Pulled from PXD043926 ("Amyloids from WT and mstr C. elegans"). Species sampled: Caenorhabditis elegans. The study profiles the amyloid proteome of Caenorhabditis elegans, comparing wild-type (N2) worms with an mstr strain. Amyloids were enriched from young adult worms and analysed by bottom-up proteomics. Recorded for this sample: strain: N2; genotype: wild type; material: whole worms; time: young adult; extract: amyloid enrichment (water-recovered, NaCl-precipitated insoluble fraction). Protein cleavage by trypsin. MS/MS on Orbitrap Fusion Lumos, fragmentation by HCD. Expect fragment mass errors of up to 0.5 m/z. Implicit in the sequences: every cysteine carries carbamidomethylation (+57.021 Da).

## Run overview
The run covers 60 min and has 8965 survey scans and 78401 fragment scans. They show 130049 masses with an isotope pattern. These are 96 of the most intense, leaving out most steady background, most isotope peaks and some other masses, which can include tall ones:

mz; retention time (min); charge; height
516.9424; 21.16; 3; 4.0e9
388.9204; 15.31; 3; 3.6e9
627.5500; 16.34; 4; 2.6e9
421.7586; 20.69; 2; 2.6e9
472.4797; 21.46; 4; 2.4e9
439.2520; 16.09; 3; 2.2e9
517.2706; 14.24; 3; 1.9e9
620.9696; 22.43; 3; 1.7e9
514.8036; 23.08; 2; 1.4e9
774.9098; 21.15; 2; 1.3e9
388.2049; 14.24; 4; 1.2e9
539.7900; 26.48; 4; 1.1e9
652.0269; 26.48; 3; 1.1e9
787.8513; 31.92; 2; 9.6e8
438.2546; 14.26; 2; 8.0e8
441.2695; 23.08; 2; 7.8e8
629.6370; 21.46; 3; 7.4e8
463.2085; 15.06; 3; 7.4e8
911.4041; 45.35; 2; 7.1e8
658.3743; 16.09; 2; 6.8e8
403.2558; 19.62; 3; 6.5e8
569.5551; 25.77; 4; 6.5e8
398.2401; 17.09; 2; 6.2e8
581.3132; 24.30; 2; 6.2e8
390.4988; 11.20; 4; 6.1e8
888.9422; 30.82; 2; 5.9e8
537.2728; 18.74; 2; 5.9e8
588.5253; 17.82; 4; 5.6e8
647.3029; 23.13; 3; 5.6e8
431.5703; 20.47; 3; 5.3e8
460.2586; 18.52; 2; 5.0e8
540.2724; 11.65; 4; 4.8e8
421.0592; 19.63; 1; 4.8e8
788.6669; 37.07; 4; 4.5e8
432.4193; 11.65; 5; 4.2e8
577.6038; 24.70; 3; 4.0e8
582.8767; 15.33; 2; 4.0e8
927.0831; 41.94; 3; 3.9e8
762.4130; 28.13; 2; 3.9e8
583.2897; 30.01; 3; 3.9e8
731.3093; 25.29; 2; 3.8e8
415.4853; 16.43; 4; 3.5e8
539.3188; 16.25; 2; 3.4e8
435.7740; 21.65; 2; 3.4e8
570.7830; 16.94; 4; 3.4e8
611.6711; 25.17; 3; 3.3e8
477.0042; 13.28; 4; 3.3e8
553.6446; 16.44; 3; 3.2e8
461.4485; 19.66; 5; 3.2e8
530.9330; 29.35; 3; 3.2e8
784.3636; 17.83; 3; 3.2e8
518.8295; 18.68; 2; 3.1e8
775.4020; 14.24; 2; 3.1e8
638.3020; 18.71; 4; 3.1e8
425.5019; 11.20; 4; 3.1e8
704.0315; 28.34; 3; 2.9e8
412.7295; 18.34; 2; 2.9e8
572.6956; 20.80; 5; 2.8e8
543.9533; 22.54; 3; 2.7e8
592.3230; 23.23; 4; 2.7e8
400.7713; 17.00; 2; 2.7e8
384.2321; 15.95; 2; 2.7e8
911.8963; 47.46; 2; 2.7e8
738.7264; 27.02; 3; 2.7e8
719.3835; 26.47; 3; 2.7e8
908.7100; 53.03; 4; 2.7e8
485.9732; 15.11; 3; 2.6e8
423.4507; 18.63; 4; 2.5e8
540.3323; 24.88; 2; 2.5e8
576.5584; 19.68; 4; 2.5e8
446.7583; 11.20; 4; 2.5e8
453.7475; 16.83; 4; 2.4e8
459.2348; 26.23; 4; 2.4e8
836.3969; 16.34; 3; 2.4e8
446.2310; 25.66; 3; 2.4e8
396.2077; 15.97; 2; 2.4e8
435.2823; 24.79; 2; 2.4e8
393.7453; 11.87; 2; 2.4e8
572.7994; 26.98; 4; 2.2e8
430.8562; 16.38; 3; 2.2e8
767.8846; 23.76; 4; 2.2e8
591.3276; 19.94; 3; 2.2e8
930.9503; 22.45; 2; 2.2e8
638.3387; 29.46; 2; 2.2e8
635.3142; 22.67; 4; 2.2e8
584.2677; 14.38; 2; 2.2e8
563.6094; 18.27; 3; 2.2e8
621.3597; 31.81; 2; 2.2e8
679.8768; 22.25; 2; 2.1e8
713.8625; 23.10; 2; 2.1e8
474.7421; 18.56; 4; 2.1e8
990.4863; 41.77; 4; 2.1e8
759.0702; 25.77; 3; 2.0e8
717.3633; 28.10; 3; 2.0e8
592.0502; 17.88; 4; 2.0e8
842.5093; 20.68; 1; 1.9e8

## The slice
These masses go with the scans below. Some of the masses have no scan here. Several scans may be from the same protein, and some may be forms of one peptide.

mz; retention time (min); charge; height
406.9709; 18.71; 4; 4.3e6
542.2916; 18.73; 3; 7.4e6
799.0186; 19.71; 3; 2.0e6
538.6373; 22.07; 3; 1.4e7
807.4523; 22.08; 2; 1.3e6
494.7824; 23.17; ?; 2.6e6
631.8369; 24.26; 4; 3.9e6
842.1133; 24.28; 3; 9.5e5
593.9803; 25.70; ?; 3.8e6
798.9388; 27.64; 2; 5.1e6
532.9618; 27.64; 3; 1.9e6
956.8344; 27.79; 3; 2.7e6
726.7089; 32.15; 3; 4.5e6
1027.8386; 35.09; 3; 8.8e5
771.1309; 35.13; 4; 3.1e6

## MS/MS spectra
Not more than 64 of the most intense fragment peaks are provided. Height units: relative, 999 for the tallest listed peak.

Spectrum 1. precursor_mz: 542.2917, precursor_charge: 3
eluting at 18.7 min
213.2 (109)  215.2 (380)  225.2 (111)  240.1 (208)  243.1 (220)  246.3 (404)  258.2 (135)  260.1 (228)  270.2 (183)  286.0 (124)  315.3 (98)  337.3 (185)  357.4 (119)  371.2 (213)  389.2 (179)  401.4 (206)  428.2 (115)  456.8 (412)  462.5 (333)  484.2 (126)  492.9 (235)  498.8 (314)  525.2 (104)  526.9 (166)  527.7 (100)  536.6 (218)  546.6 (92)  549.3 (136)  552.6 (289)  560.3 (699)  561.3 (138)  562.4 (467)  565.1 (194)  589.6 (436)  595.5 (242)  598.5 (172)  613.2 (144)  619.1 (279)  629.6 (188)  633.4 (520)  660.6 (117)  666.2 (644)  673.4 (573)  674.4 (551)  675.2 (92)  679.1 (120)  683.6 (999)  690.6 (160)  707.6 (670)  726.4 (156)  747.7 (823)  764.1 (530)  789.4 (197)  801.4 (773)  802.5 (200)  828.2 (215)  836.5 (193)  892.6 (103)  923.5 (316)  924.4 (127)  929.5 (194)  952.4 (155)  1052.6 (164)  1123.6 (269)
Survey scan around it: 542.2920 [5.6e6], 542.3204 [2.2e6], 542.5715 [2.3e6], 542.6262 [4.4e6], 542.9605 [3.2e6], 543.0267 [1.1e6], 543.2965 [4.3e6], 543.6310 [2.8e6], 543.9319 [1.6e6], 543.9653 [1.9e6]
Match: MKEIAESYLGKEVK, probability 0.99
Ion assignments: {"y2": 246.3, "y5": 560.3, "y6": 673.4, "y6^2": 337.3, "y7": 836.5, "y8": 923.5, "y8^2": 462.5, "y9": 1052.6, "y9^2": 526.9, "y10": 1123.6, "y10^2": 562.4, "y11^2": 619.1, "y12^2": 683.6, "y13^2": 747.7, "y13^3": 498.8, "b2": 260.1, "b3": 389.2, "b7": 789.4, "b8": 952.4, "b12^2": 690.6, "b2-NH3": 243.1, "b3-H2O": 371.2, "b4-H2O": 484.2, "precursor-H2O^3": 536.6, "y5 M+1": 561.3, "y8 M+1": 924.4}

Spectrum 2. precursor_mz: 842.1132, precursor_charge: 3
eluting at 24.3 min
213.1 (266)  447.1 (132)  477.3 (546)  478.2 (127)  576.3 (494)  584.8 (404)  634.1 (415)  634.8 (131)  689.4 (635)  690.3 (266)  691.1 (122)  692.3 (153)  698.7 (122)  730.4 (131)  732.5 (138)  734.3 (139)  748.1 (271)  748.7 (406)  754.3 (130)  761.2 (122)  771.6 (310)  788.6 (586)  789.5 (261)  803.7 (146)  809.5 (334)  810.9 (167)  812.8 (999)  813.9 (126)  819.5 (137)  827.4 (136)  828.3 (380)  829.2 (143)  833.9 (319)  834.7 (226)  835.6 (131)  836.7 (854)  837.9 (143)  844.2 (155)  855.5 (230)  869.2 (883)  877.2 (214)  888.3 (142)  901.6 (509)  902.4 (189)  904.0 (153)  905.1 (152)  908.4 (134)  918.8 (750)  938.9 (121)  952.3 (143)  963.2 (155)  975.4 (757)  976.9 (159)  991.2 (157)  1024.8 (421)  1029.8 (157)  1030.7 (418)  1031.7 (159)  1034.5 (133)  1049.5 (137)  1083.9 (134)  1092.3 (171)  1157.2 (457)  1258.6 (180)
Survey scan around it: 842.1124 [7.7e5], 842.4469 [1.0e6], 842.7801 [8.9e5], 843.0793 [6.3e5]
Match: VLEDSDLKKDDVHEIVLVGGSTR, probability 0.99
Ion assignments: {"y5": 477.3, "y6": 576.3, "y7": 689.4, "y8": 788.6, "y9": 901.6, "y10": 1030.7, "y11^2": 584.8, "y12^2": 634.1, "y16^2": 877.2, "y18^2": 991.2, "y19^2": 1034.5, "y20^2": 1092.3, "y21^3": 771.6, "y22^3": 809.5, "b2": 213.1, "b11": 1258.6, "b13^2": 748.1, "b15^2": 869.2, "b16^2": 918.8, "b17^2": 975.4, "b18^2": 1024.8, "b14^2 or y15^2": 812.8, "y5 M+1": 478.2, "y7 M+1": 690.3, "y8 M+1": 789.5, "y9 M+1": 902.4, "y10 M+1": 1031.7}

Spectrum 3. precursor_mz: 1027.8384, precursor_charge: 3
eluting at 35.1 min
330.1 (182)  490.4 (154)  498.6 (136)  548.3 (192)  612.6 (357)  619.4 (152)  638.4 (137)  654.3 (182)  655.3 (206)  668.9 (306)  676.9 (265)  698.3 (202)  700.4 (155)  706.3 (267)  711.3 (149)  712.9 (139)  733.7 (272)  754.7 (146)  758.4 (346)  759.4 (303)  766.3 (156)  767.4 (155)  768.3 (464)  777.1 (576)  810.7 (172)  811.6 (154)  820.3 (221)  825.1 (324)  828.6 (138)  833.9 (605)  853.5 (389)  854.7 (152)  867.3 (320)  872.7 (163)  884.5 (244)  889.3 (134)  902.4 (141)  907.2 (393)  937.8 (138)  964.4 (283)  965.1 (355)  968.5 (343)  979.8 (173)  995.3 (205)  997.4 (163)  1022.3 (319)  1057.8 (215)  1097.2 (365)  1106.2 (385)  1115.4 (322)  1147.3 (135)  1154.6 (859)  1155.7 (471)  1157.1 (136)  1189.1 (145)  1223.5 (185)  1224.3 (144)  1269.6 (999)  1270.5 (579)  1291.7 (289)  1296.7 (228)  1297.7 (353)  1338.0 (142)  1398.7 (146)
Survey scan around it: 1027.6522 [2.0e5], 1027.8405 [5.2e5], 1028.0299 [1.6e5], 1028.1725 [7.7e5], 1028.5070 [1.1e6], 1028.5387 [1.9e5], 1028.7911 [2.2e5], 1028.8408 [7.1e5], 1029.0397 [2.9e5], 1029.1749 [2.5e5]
Match: ALSTQHQTKVEIESLFDGEDFSETLTR, probability 0.99
Ion assignments: {"y4": 490.4, "y5": 619.4, "y6": 706.3, "y7": 853.5, "y8": 968.5, "y10": 1154.6, "y11": 1269.6, "b6": 638.4, "b7": 766.3, "b8": 867.3, "b9^2": 498.6, "b11^2": 612.6, "b12^2": 668.9, "b14^2": 777.1, "b15^2": 833.9, "b16^2": 907.2, "b17^2": 964.4, "b19^2": 1057.8, "b20^2": 1115.4, "b23^2": 1296.7, "y12-H2O": 1398.7, "b20-H2O^2": 1106.2, "y7 M+1": 854.7, "y10 M+1": 1155.7, "y11 M+1": 1270.5}

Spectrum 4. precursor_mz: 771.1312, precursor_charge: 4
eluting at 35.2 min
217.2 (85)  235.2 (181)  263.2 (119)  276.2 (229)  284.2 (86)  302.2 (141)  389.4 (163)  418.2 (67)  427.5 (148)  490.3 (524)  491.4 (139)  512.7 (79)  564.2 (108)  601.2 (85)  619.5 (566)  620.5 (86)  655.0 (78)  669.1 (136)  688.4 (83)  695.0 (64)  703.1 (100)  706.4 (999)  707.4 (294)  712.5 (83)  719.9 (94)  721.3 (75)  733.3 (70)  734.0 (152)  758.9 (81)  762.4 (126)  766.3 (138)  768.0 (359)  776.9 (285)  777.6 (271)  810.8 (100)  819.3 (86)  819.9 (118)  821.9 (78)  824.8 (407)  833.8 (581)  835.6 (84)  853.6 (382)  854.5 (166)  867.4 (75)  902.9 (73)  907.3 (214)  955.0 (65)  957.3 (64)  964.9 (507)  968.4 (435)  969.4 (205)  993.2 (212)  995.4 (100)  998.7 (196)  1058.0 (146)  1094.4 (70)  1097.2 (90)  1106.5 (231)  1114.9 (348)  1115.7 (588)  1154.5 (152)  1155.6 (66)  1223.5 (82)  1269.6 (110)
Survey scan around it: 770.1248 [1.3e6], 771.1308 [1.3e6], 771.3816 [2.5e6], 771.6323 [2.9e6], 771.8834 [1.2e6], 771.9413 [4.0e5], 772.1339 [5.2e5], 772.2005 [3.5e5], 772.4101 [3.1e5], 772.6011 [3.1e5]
Same neutral mass as scan 3, in a different charge state and at about the same time. Shared peaks include that scan's b20^2, y4, y5, y6, y7, y8, y10 and y11.
Match: ALSTQHQTKVEIESLFDGEDFSETLTR, probability 0.99
Ion assignments: {"y2": 276.2, "y3": 389.4, "y4": 490.3, "y5": 619.5, "y6": 706.4, "y7": 853.6, "y7^2": 427.5, "y8": 968.4, "y10": 1154.5, "y11": 1269.6, "b7": 766.3, "b8": 867.4, "b9": 995.4, "b10": 1094.4, "b12^2": 669.1, "b14^2": 776.9, "b15^2": 833.8, "b16^2": 907.3, "b17^2": 964.9, "b18^2": 993.2, "b19^2": 1058.0, "b20^2": 1114.9, "b22^3": 821.9, "y6-H2O": 688.4, "b14-H2O^2": 768.0, "b15-H2O^2": 824.8, "y4 M+1": 491.4, "y5 M+1": 620.5, "y6 M+1": 707.4, "y7 M+1": 854.5, "y8 M+1": 969.4, "y10 M+1": 1155.6}

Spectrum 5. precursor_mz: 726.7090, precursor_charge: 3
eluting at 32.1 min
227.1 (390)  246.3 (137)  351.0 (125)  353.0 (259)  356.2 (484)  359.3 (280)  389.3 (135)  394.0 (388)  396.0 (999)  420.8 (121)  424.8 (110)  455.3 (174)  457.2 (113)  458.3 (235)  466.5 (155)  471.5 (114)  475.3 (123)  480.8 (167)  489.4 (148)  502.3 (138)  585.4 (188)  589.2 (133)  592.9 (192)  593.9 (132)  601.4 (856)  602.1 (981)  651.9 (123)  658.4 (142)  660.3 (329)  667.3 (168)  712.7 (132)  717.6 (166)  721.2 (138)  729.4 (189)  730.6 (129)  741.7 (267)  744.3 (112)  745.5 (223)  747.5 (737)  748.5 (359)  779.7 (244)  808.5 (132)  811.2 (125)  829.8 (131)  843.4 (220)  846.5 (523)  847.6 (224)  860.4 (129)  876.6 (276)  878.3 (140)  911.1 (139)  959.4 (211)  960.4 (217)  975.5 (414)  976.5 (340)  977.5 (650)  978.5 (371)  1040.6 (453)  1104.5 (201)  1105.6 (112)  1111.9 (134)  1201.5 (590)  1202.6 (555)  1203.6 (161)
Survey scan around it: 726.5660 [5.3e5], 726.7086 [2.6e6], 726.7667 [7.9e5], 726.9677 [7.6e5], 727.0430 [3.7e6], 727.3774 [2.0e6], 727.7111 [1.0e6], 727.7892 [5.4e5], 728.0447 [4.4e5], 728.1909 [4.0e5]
Match: VGSDNKQFTPEEVSAMVLVK, probability 0.99
Ion assignments: {"y2": 246.3, "y3": 359.3, "y4": 458.3, "y6": 660.3, "y7": 747.5, "y8": 846.5, "y9": 975.5, "y10": 1104.5, "y11": 1201.5, "y12^2": 651.9, "b7": 729.4, "b8": 876.6, "b9": 977.5, "b9^2": 489.4, "b12^2": 667.3, "b9-NH3": 960.4, "b6 or y11^2": 601.4, "y7 M+1": 748.5, "y8 M+1": 847.6, "b9 M+1": 978.5, "y10 M+1": 1105.6, "y11 M+1": 1202.6}

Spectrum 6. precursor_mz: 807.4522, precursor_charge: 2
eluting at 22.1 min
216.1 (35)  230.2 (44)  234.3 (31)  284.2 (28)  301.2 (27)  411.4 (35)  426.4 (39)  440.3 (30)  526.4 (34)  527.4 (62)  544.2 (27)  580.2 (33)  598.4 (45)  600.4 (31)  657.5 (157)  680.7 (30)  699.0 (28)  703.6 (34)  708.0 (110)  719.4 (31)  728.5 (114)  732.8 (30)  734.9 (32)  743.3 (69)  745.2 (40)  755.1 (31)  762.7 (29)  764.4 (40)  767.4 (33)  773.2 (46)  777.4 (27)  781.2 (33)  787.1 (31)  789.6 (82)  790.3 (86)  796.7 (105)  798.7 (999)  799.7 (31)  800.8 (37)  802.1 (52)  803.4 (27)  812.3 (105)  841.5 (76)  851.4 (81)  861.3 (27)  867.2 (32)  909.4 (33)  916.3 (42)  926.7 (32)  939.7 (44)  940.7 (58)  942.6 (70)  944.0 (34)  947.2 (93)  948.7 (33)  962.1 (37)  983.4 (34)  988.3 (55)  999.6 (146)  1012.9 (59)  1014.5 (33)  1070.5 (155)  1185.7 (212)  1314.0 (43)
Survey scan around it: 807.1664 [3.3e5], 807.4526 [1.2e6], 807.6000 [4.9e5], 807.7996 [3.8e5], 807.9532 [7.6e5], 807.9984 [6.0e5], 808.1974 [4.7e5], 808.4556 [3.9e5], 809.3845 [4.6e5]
Match: QATKDAGTIAGLNVVR, probability 0.99
Ion assignments: {"y5": 600.4, "y7": 728.5, "y8": 841.5, "y9": 942.6, "y10": 999.6, "y11": 1070.5, "y12": 1185.7, "y14^2": 708.0, "b3": 301.2, "b5": 544.2, "b11": 1014.5, "b3-NH3": 284.2, "b4-H2O": 411.4, "b5-H2O": 526.4, "b5-NH3": 527.4, "b6-NH3": 598.4, "y6 or y13^2": 657.5, "precursor-H2O^2": 798.7}

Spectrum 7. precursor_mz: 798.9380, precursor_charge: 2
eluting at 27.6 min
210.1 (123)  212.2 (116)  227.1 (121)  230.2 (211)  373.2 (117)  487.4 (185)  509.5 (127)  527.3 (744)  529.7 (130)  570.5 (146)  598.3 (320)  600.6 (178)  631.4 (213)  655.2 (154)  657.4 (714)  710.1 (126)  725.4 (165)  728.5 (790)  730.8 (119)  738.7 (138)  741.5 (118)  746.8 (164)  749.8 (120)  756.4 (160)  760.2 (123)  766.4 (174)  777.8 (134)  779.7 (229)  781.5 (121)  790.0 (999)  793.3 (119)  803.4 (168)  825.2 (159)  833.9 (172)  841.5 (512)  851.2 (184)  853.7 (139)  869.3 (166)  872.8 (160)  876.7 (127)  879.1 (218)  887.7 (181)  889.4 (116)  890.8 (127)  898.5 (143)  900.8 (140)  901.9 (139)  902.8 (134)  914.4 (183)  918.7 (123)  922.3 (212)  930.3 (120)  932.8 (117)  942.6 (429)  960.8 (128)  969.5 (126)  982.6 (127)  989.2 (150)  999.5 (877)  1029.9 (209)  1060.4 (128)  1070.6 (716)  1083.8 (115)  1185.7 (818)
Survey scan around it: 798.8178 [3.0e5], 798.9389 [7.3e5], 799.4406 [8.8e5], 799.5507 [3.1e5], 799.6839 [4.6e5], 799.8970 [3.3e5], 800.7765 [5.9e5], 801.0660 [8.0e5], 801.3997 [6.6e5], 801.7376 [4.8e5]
Compared with scan 6, this peptide measures about 17.03 Da lighter. Recurring here: scan 6's y5, y7, y8, y9, y10, y11 and y12. Moved by the same mass: that scan's b5 to 527.3.
Match: (-17.03)-QATKDAGTIAGLNVVR, probability 0.99
Ion assignments: {"y3": 373.2, "y4": 487.4, "y5": 600.6, "y6": 657.4, "y7": 728.5, "y8": 841.5, "y9": 942.6, "y10": 999.5, "y11": 1070.6, "y12": 1185.7, "b5": 527.3, "b6": 598.3, "b7": 655.2, "b8": 756.4, "b9": 869.3, "y10-NH3": 982.6, "precursor-H2O^2": 790.0}

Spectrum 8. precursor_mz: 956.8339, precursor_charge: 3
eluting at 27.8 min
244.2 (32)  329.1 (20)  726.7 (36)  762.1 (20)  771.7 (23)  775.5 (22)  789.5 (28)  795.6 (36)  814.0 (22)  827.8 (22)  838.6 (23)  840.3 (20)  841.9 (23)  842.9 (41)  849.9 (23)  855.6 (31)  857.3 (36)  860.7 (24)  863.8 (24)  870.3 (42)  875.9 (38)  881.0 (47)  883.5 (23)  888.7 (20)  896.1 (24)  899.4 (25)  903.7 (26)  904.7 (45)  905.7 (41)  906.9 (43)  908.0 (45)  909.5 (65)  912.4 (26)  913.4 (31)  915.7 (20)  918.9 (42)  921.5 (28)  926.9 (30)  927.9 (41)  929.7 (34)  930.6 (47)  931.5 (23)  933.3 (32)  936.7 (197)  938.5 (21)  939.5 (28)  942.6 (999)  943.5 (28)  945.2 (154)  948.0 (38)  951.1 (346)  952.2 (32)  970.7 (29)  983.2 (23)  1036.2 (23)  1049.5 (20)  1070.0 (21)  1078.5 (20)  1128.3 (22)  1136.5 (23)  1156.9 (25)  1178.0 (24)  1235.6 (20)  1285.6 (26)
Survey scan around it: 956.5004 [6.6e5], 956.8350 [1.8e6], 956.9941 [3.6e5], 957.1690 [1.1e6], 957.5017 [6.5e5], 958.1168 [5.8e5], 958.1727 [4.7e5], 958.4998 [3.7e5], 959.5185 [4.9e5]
Match: SLGAASQEAQKIFNALSPIEHATIESR, probability 0.25
Ion assignments: {"y8": 942.6, "b4": 329.1, "precursor-H2O^3": 951.1}

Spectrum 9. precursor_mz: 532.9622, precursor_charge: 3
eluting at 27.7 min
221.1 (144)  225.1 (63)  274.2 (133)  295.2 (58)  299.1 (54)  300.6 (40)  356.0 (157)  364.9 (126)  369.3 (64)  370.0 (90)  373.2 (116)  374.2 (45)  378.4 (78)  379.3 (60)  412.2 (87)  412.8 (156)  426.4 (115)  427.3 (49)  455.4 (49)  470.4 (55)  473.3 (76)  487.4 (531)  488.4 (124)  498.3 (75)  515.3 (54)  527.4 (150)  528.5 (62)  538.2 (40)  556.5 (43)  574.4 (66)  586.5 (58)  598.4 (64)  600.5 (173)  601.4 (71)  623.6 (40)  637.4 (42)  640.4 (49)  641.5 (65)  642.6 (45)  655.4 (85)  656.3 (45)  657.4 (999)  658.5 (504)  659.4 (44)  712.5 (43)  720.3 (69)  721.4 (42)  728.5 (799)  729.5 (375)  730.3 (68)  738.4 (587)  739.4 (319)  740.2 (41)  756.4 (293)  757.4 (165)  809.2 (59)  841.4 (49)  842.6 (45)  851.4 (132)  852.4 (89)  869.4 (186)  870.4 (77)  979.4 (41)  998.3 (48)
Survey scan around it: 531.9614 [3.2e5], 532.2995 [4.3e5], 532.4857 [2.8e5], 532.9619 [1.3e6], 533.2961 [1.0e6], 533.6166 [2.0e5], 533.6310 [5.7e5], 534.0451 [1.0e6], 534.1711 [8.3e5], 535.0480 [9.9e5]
Same neutral mass as scan 7, in a different charge state and at about the same time. Shared peaks include that scan's b7, b8, b9, y3, y4, y5, y6 and y7.
Match: (-17.03)-QATKDAGTIAGLNVVR, probability 0.99
Ion assignments: {"y2": 274.2, "y3": 373.2, "y4": 487.4, "y5": 600.5, "y6": 657.4, "y7": 728.5, "y7^2": 364.9, "b4": 412.2, "b6": 598.4, "b7": 655.4, "b8": 756.4, "b9": 869.4, "y6-NH3": 640.4, "b7-H2O": 637.4, "b8-H2O": 738.4, "b8-H2O^2": 370.0, "b9-H2O": 851.4, "b9-H2O^2": 426.4, "y4 M+1": 488.4, "y5 M+1": 601.4, "b7 M+1": 656.3, "y6 M+1": 658.5, "y7 M+1": 729.5, "b8-H2O M+1": 739.4, "b8 M+1": 757.4, "b9-H2O M+1": 852.4, "b9 M+1": 870.4}

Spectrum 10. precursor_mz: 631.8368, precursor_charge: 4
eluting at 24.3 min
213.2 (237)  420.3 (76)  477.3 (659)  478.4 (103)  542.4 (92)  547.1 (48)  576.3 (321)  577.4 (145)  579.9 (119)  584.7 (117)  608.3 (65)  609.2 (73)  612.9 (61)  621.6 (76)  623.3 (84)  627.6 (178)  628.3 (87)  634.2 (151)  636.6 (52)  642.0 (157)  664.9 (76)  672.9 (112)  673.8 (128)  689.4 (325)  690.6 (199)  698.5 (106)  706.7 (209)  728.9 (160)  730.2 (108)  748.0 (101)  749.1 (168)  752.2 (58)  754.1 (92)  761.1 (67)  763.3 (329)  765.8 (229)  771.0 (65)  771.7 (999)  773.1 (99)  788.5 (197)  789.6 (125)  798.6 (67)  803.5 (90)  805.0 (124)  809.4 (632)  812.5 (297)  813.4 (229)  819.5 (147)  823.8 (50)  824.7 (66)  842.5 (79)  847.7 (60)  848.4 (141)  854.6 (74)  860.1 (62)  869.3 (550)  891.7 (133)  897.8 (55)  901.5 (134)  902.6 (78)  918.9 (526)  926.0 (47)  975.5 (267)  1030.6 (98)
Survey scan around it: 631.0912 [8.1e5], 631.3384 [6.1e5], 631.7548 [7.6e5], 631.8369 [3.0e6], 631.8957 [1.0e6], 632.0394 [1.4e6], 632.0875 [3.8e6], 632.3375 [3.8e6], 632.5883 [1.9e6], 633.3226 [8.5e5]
Same neutral mass as scan 2, at another charge and at about the same time. Recurring here: scan 2's y6, y7, y8, y9, y10, y12^2, y21^3 and y22^3.
Match: VLEDSDLKKDDVHEIVLVGGSTR, probability 0.99
Ion assignments: {"y4": 420.3, "y5": 477.3, "y6": 576.3, "y7": 689.4, "y8": 788.5, "y9": 901.5, "y10": 1030.6, "y12^2": 634.2, "y14^2": 749.1, "y21^3": 771.7, "y22^3": 809.4, "b2": 213.2, "b13^2": 748.0, "b14^2": 812.5, "b15^2": 869.3, "b16^2": 918.9, "b15-H2O^2": 860.1, "y15^3 or b14^3": 542.4, "precursor-H2O^4": 627.6, "y5 M+1": 478.4, "y6 M+1": 577.4, "y8 M+1": 789.6, "y9 M+1": 902.6}

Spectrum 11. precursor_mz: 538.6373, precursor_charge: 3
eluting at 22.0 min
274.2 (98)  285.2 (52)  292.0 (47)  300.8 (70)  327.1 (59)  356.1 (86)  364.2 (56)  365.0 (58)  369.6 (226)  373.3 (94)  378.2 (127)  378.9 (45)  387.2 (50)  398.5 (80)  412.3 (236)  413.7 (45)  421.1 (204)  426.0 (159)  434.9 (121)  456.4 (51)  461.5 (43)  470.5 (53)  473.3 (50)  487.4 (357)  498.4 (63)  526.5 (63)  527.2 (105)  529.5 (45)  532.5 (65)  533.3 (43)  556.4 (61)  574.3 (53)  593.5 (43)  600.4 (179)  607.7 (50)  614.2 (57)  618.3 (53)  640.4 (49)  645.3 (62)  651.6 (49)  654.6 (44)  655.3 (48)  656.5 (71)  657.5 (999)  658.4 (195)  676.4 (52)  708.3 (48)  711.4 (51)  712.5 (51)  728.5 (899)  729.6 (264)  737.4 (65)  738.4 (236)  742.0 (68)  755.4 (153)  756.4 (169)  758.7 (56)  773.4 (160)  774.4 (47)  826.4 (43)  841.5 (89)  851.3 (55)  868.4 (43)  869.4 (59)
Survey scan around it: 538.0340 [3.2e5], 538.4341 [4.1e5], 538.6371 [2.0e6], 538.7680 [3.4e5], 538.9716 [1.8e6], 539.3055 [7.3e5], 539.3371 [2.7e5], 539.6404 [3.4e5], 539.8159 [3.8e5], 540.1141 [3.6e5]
The same neutral mass as scan 6, at another charge and at about the same time. Recurring here: scan 6's y5, y7 and y8.
Match: QATKDAGTIAGLNVVR, probability 0.99
Ion assignments: {"y2": 274.2, "y3": 373.3, "y4": 487.4, "y5": 600.4, "y6": 657.5, "y7": 728.5, "y8": 841.5, "y8^2": 421.1, "y12^2": 593.5, "b8": 773.4, "b8^2": 387.2, "y6-NH3": 640.4, "b4-NH3": 412.3, "b7-NH3": 655.3, "b8-H2O": 755.4, "b8-NH3": 756.4, "b8-H2O^2": 378.2, "b9-H2O^2": 434.9, "y6 M+1": 658.4, "y7 M+1": 729.6, "b8 M+1": 774.4}

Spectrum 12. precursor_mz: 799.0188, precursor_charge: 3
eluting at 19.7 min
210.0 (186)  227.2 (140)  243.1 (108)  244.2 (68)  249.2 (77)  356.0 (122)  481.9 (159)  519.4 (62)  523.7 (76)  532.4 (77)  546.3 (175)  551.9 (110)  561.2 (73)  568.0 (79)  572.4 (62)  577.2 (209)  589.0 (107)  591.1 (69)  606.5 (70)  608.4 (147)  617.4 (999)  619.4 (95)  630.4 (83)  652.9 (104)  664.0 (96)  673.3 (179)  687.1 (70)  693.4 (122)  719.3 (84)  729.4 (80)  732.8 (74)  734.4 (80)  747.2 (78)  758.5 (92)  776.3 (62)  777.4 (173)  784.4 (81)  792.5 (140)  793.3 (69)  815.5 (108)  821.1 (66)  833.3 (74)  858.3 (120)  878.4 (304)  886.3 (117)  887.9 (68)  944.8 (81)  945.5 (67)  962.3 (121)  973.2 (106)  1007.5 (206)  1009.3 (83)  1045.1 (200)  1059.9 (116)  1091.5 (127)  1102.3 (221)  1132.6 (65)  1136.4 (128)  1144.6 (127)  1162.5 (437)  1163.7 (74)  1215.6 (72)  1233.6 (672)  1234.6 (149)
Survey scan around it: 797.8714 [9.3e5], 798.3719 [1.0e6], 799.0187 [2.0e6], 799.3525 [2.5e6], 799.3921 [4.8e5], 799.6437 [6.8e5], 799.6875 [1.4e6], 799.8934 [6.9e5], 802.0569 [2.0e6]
Match: LYKDAGAGGEEAPEEGSDDKDEL, probability 0.99
Ion assignments: {"y5": 619.4, "y6": 734.4, "y8": 878.4, "y9": 1007.5, "y10": 1136.4, "y11": 1233.6, "y11^2": 617.4, "y12^2": 652.9, "y21^2": 1059.9, "b7": 719.3, "b8": 776.3, "b9": 833.3, "b10": 962.3, "b10^2": 481.9, "b11": 1091.5, "b11^2": 546.3, "b12": 1162.5, "y2-H2O": 243.1, "y11-H2O": 1215.6, "y11-H2O^2": 608.4, "b9-H2O": 815.5, "a2": 249.2, "b13^2 or b6-H2O": 630.4, "b12 M+1": 1163.7, "y11 M+1": 1234.6}

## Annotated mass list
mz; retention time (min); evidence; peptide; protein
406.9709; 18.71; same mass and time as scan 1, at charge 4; MKEIAESYLGKEVK; hsp-3
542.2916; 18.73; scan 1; MKEIAESYLGKEVK; hsp-3
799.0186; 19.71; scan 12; LYKDAGAGGEEAPEEGSDDKDEL; hsp-3
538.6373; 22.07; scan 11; QATKDAGTIAGLNVVR; hsp-3
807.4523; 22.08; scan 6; QATKDAGTIAGLNVVR; hsp-3
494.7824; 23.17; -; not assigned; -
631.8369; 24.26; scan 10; VLEDSDLKKDDVHEIVLVGGSTR; hsp-3
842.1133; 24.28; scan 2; VLEDSDLKKDDVHEIVLVGGSTR; hsp-3
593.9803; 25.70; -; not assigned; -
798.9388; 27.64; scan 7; (-17.03)-QATKDAGTIAGLNVVR; hsp-3
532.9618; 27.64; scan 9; (-17.03)-QATKDAGTIAGLNVVR; hsp-3
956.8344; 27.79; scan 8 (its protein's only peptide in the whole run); SLGAASQEAQKIFNALSPIEHATIESR (only a guess); apa-2, if the peptide is right (rests on one peptide)
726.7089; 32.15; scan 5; VGSDNKQFTPEEVSAMVLVK; hsp-3
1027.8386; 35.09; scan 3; ALSTQHQTKVEIESLFDGEDFSETLTR; hsp-3
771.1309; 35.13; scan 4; ALSTQHQTKVEIESLFDGEDFSETLTR; hsp-3

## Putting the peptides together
- Scans 1, 2, 3, 4, 5, 6, 7, 9, 10, 11 and 12: 6 peptides of Heat shock 70 kDa protein C (hsp-3, P27420). These scans cover residues 138-171, 187-202, 303-329, 350-372 and 639-661 of its 661 residues.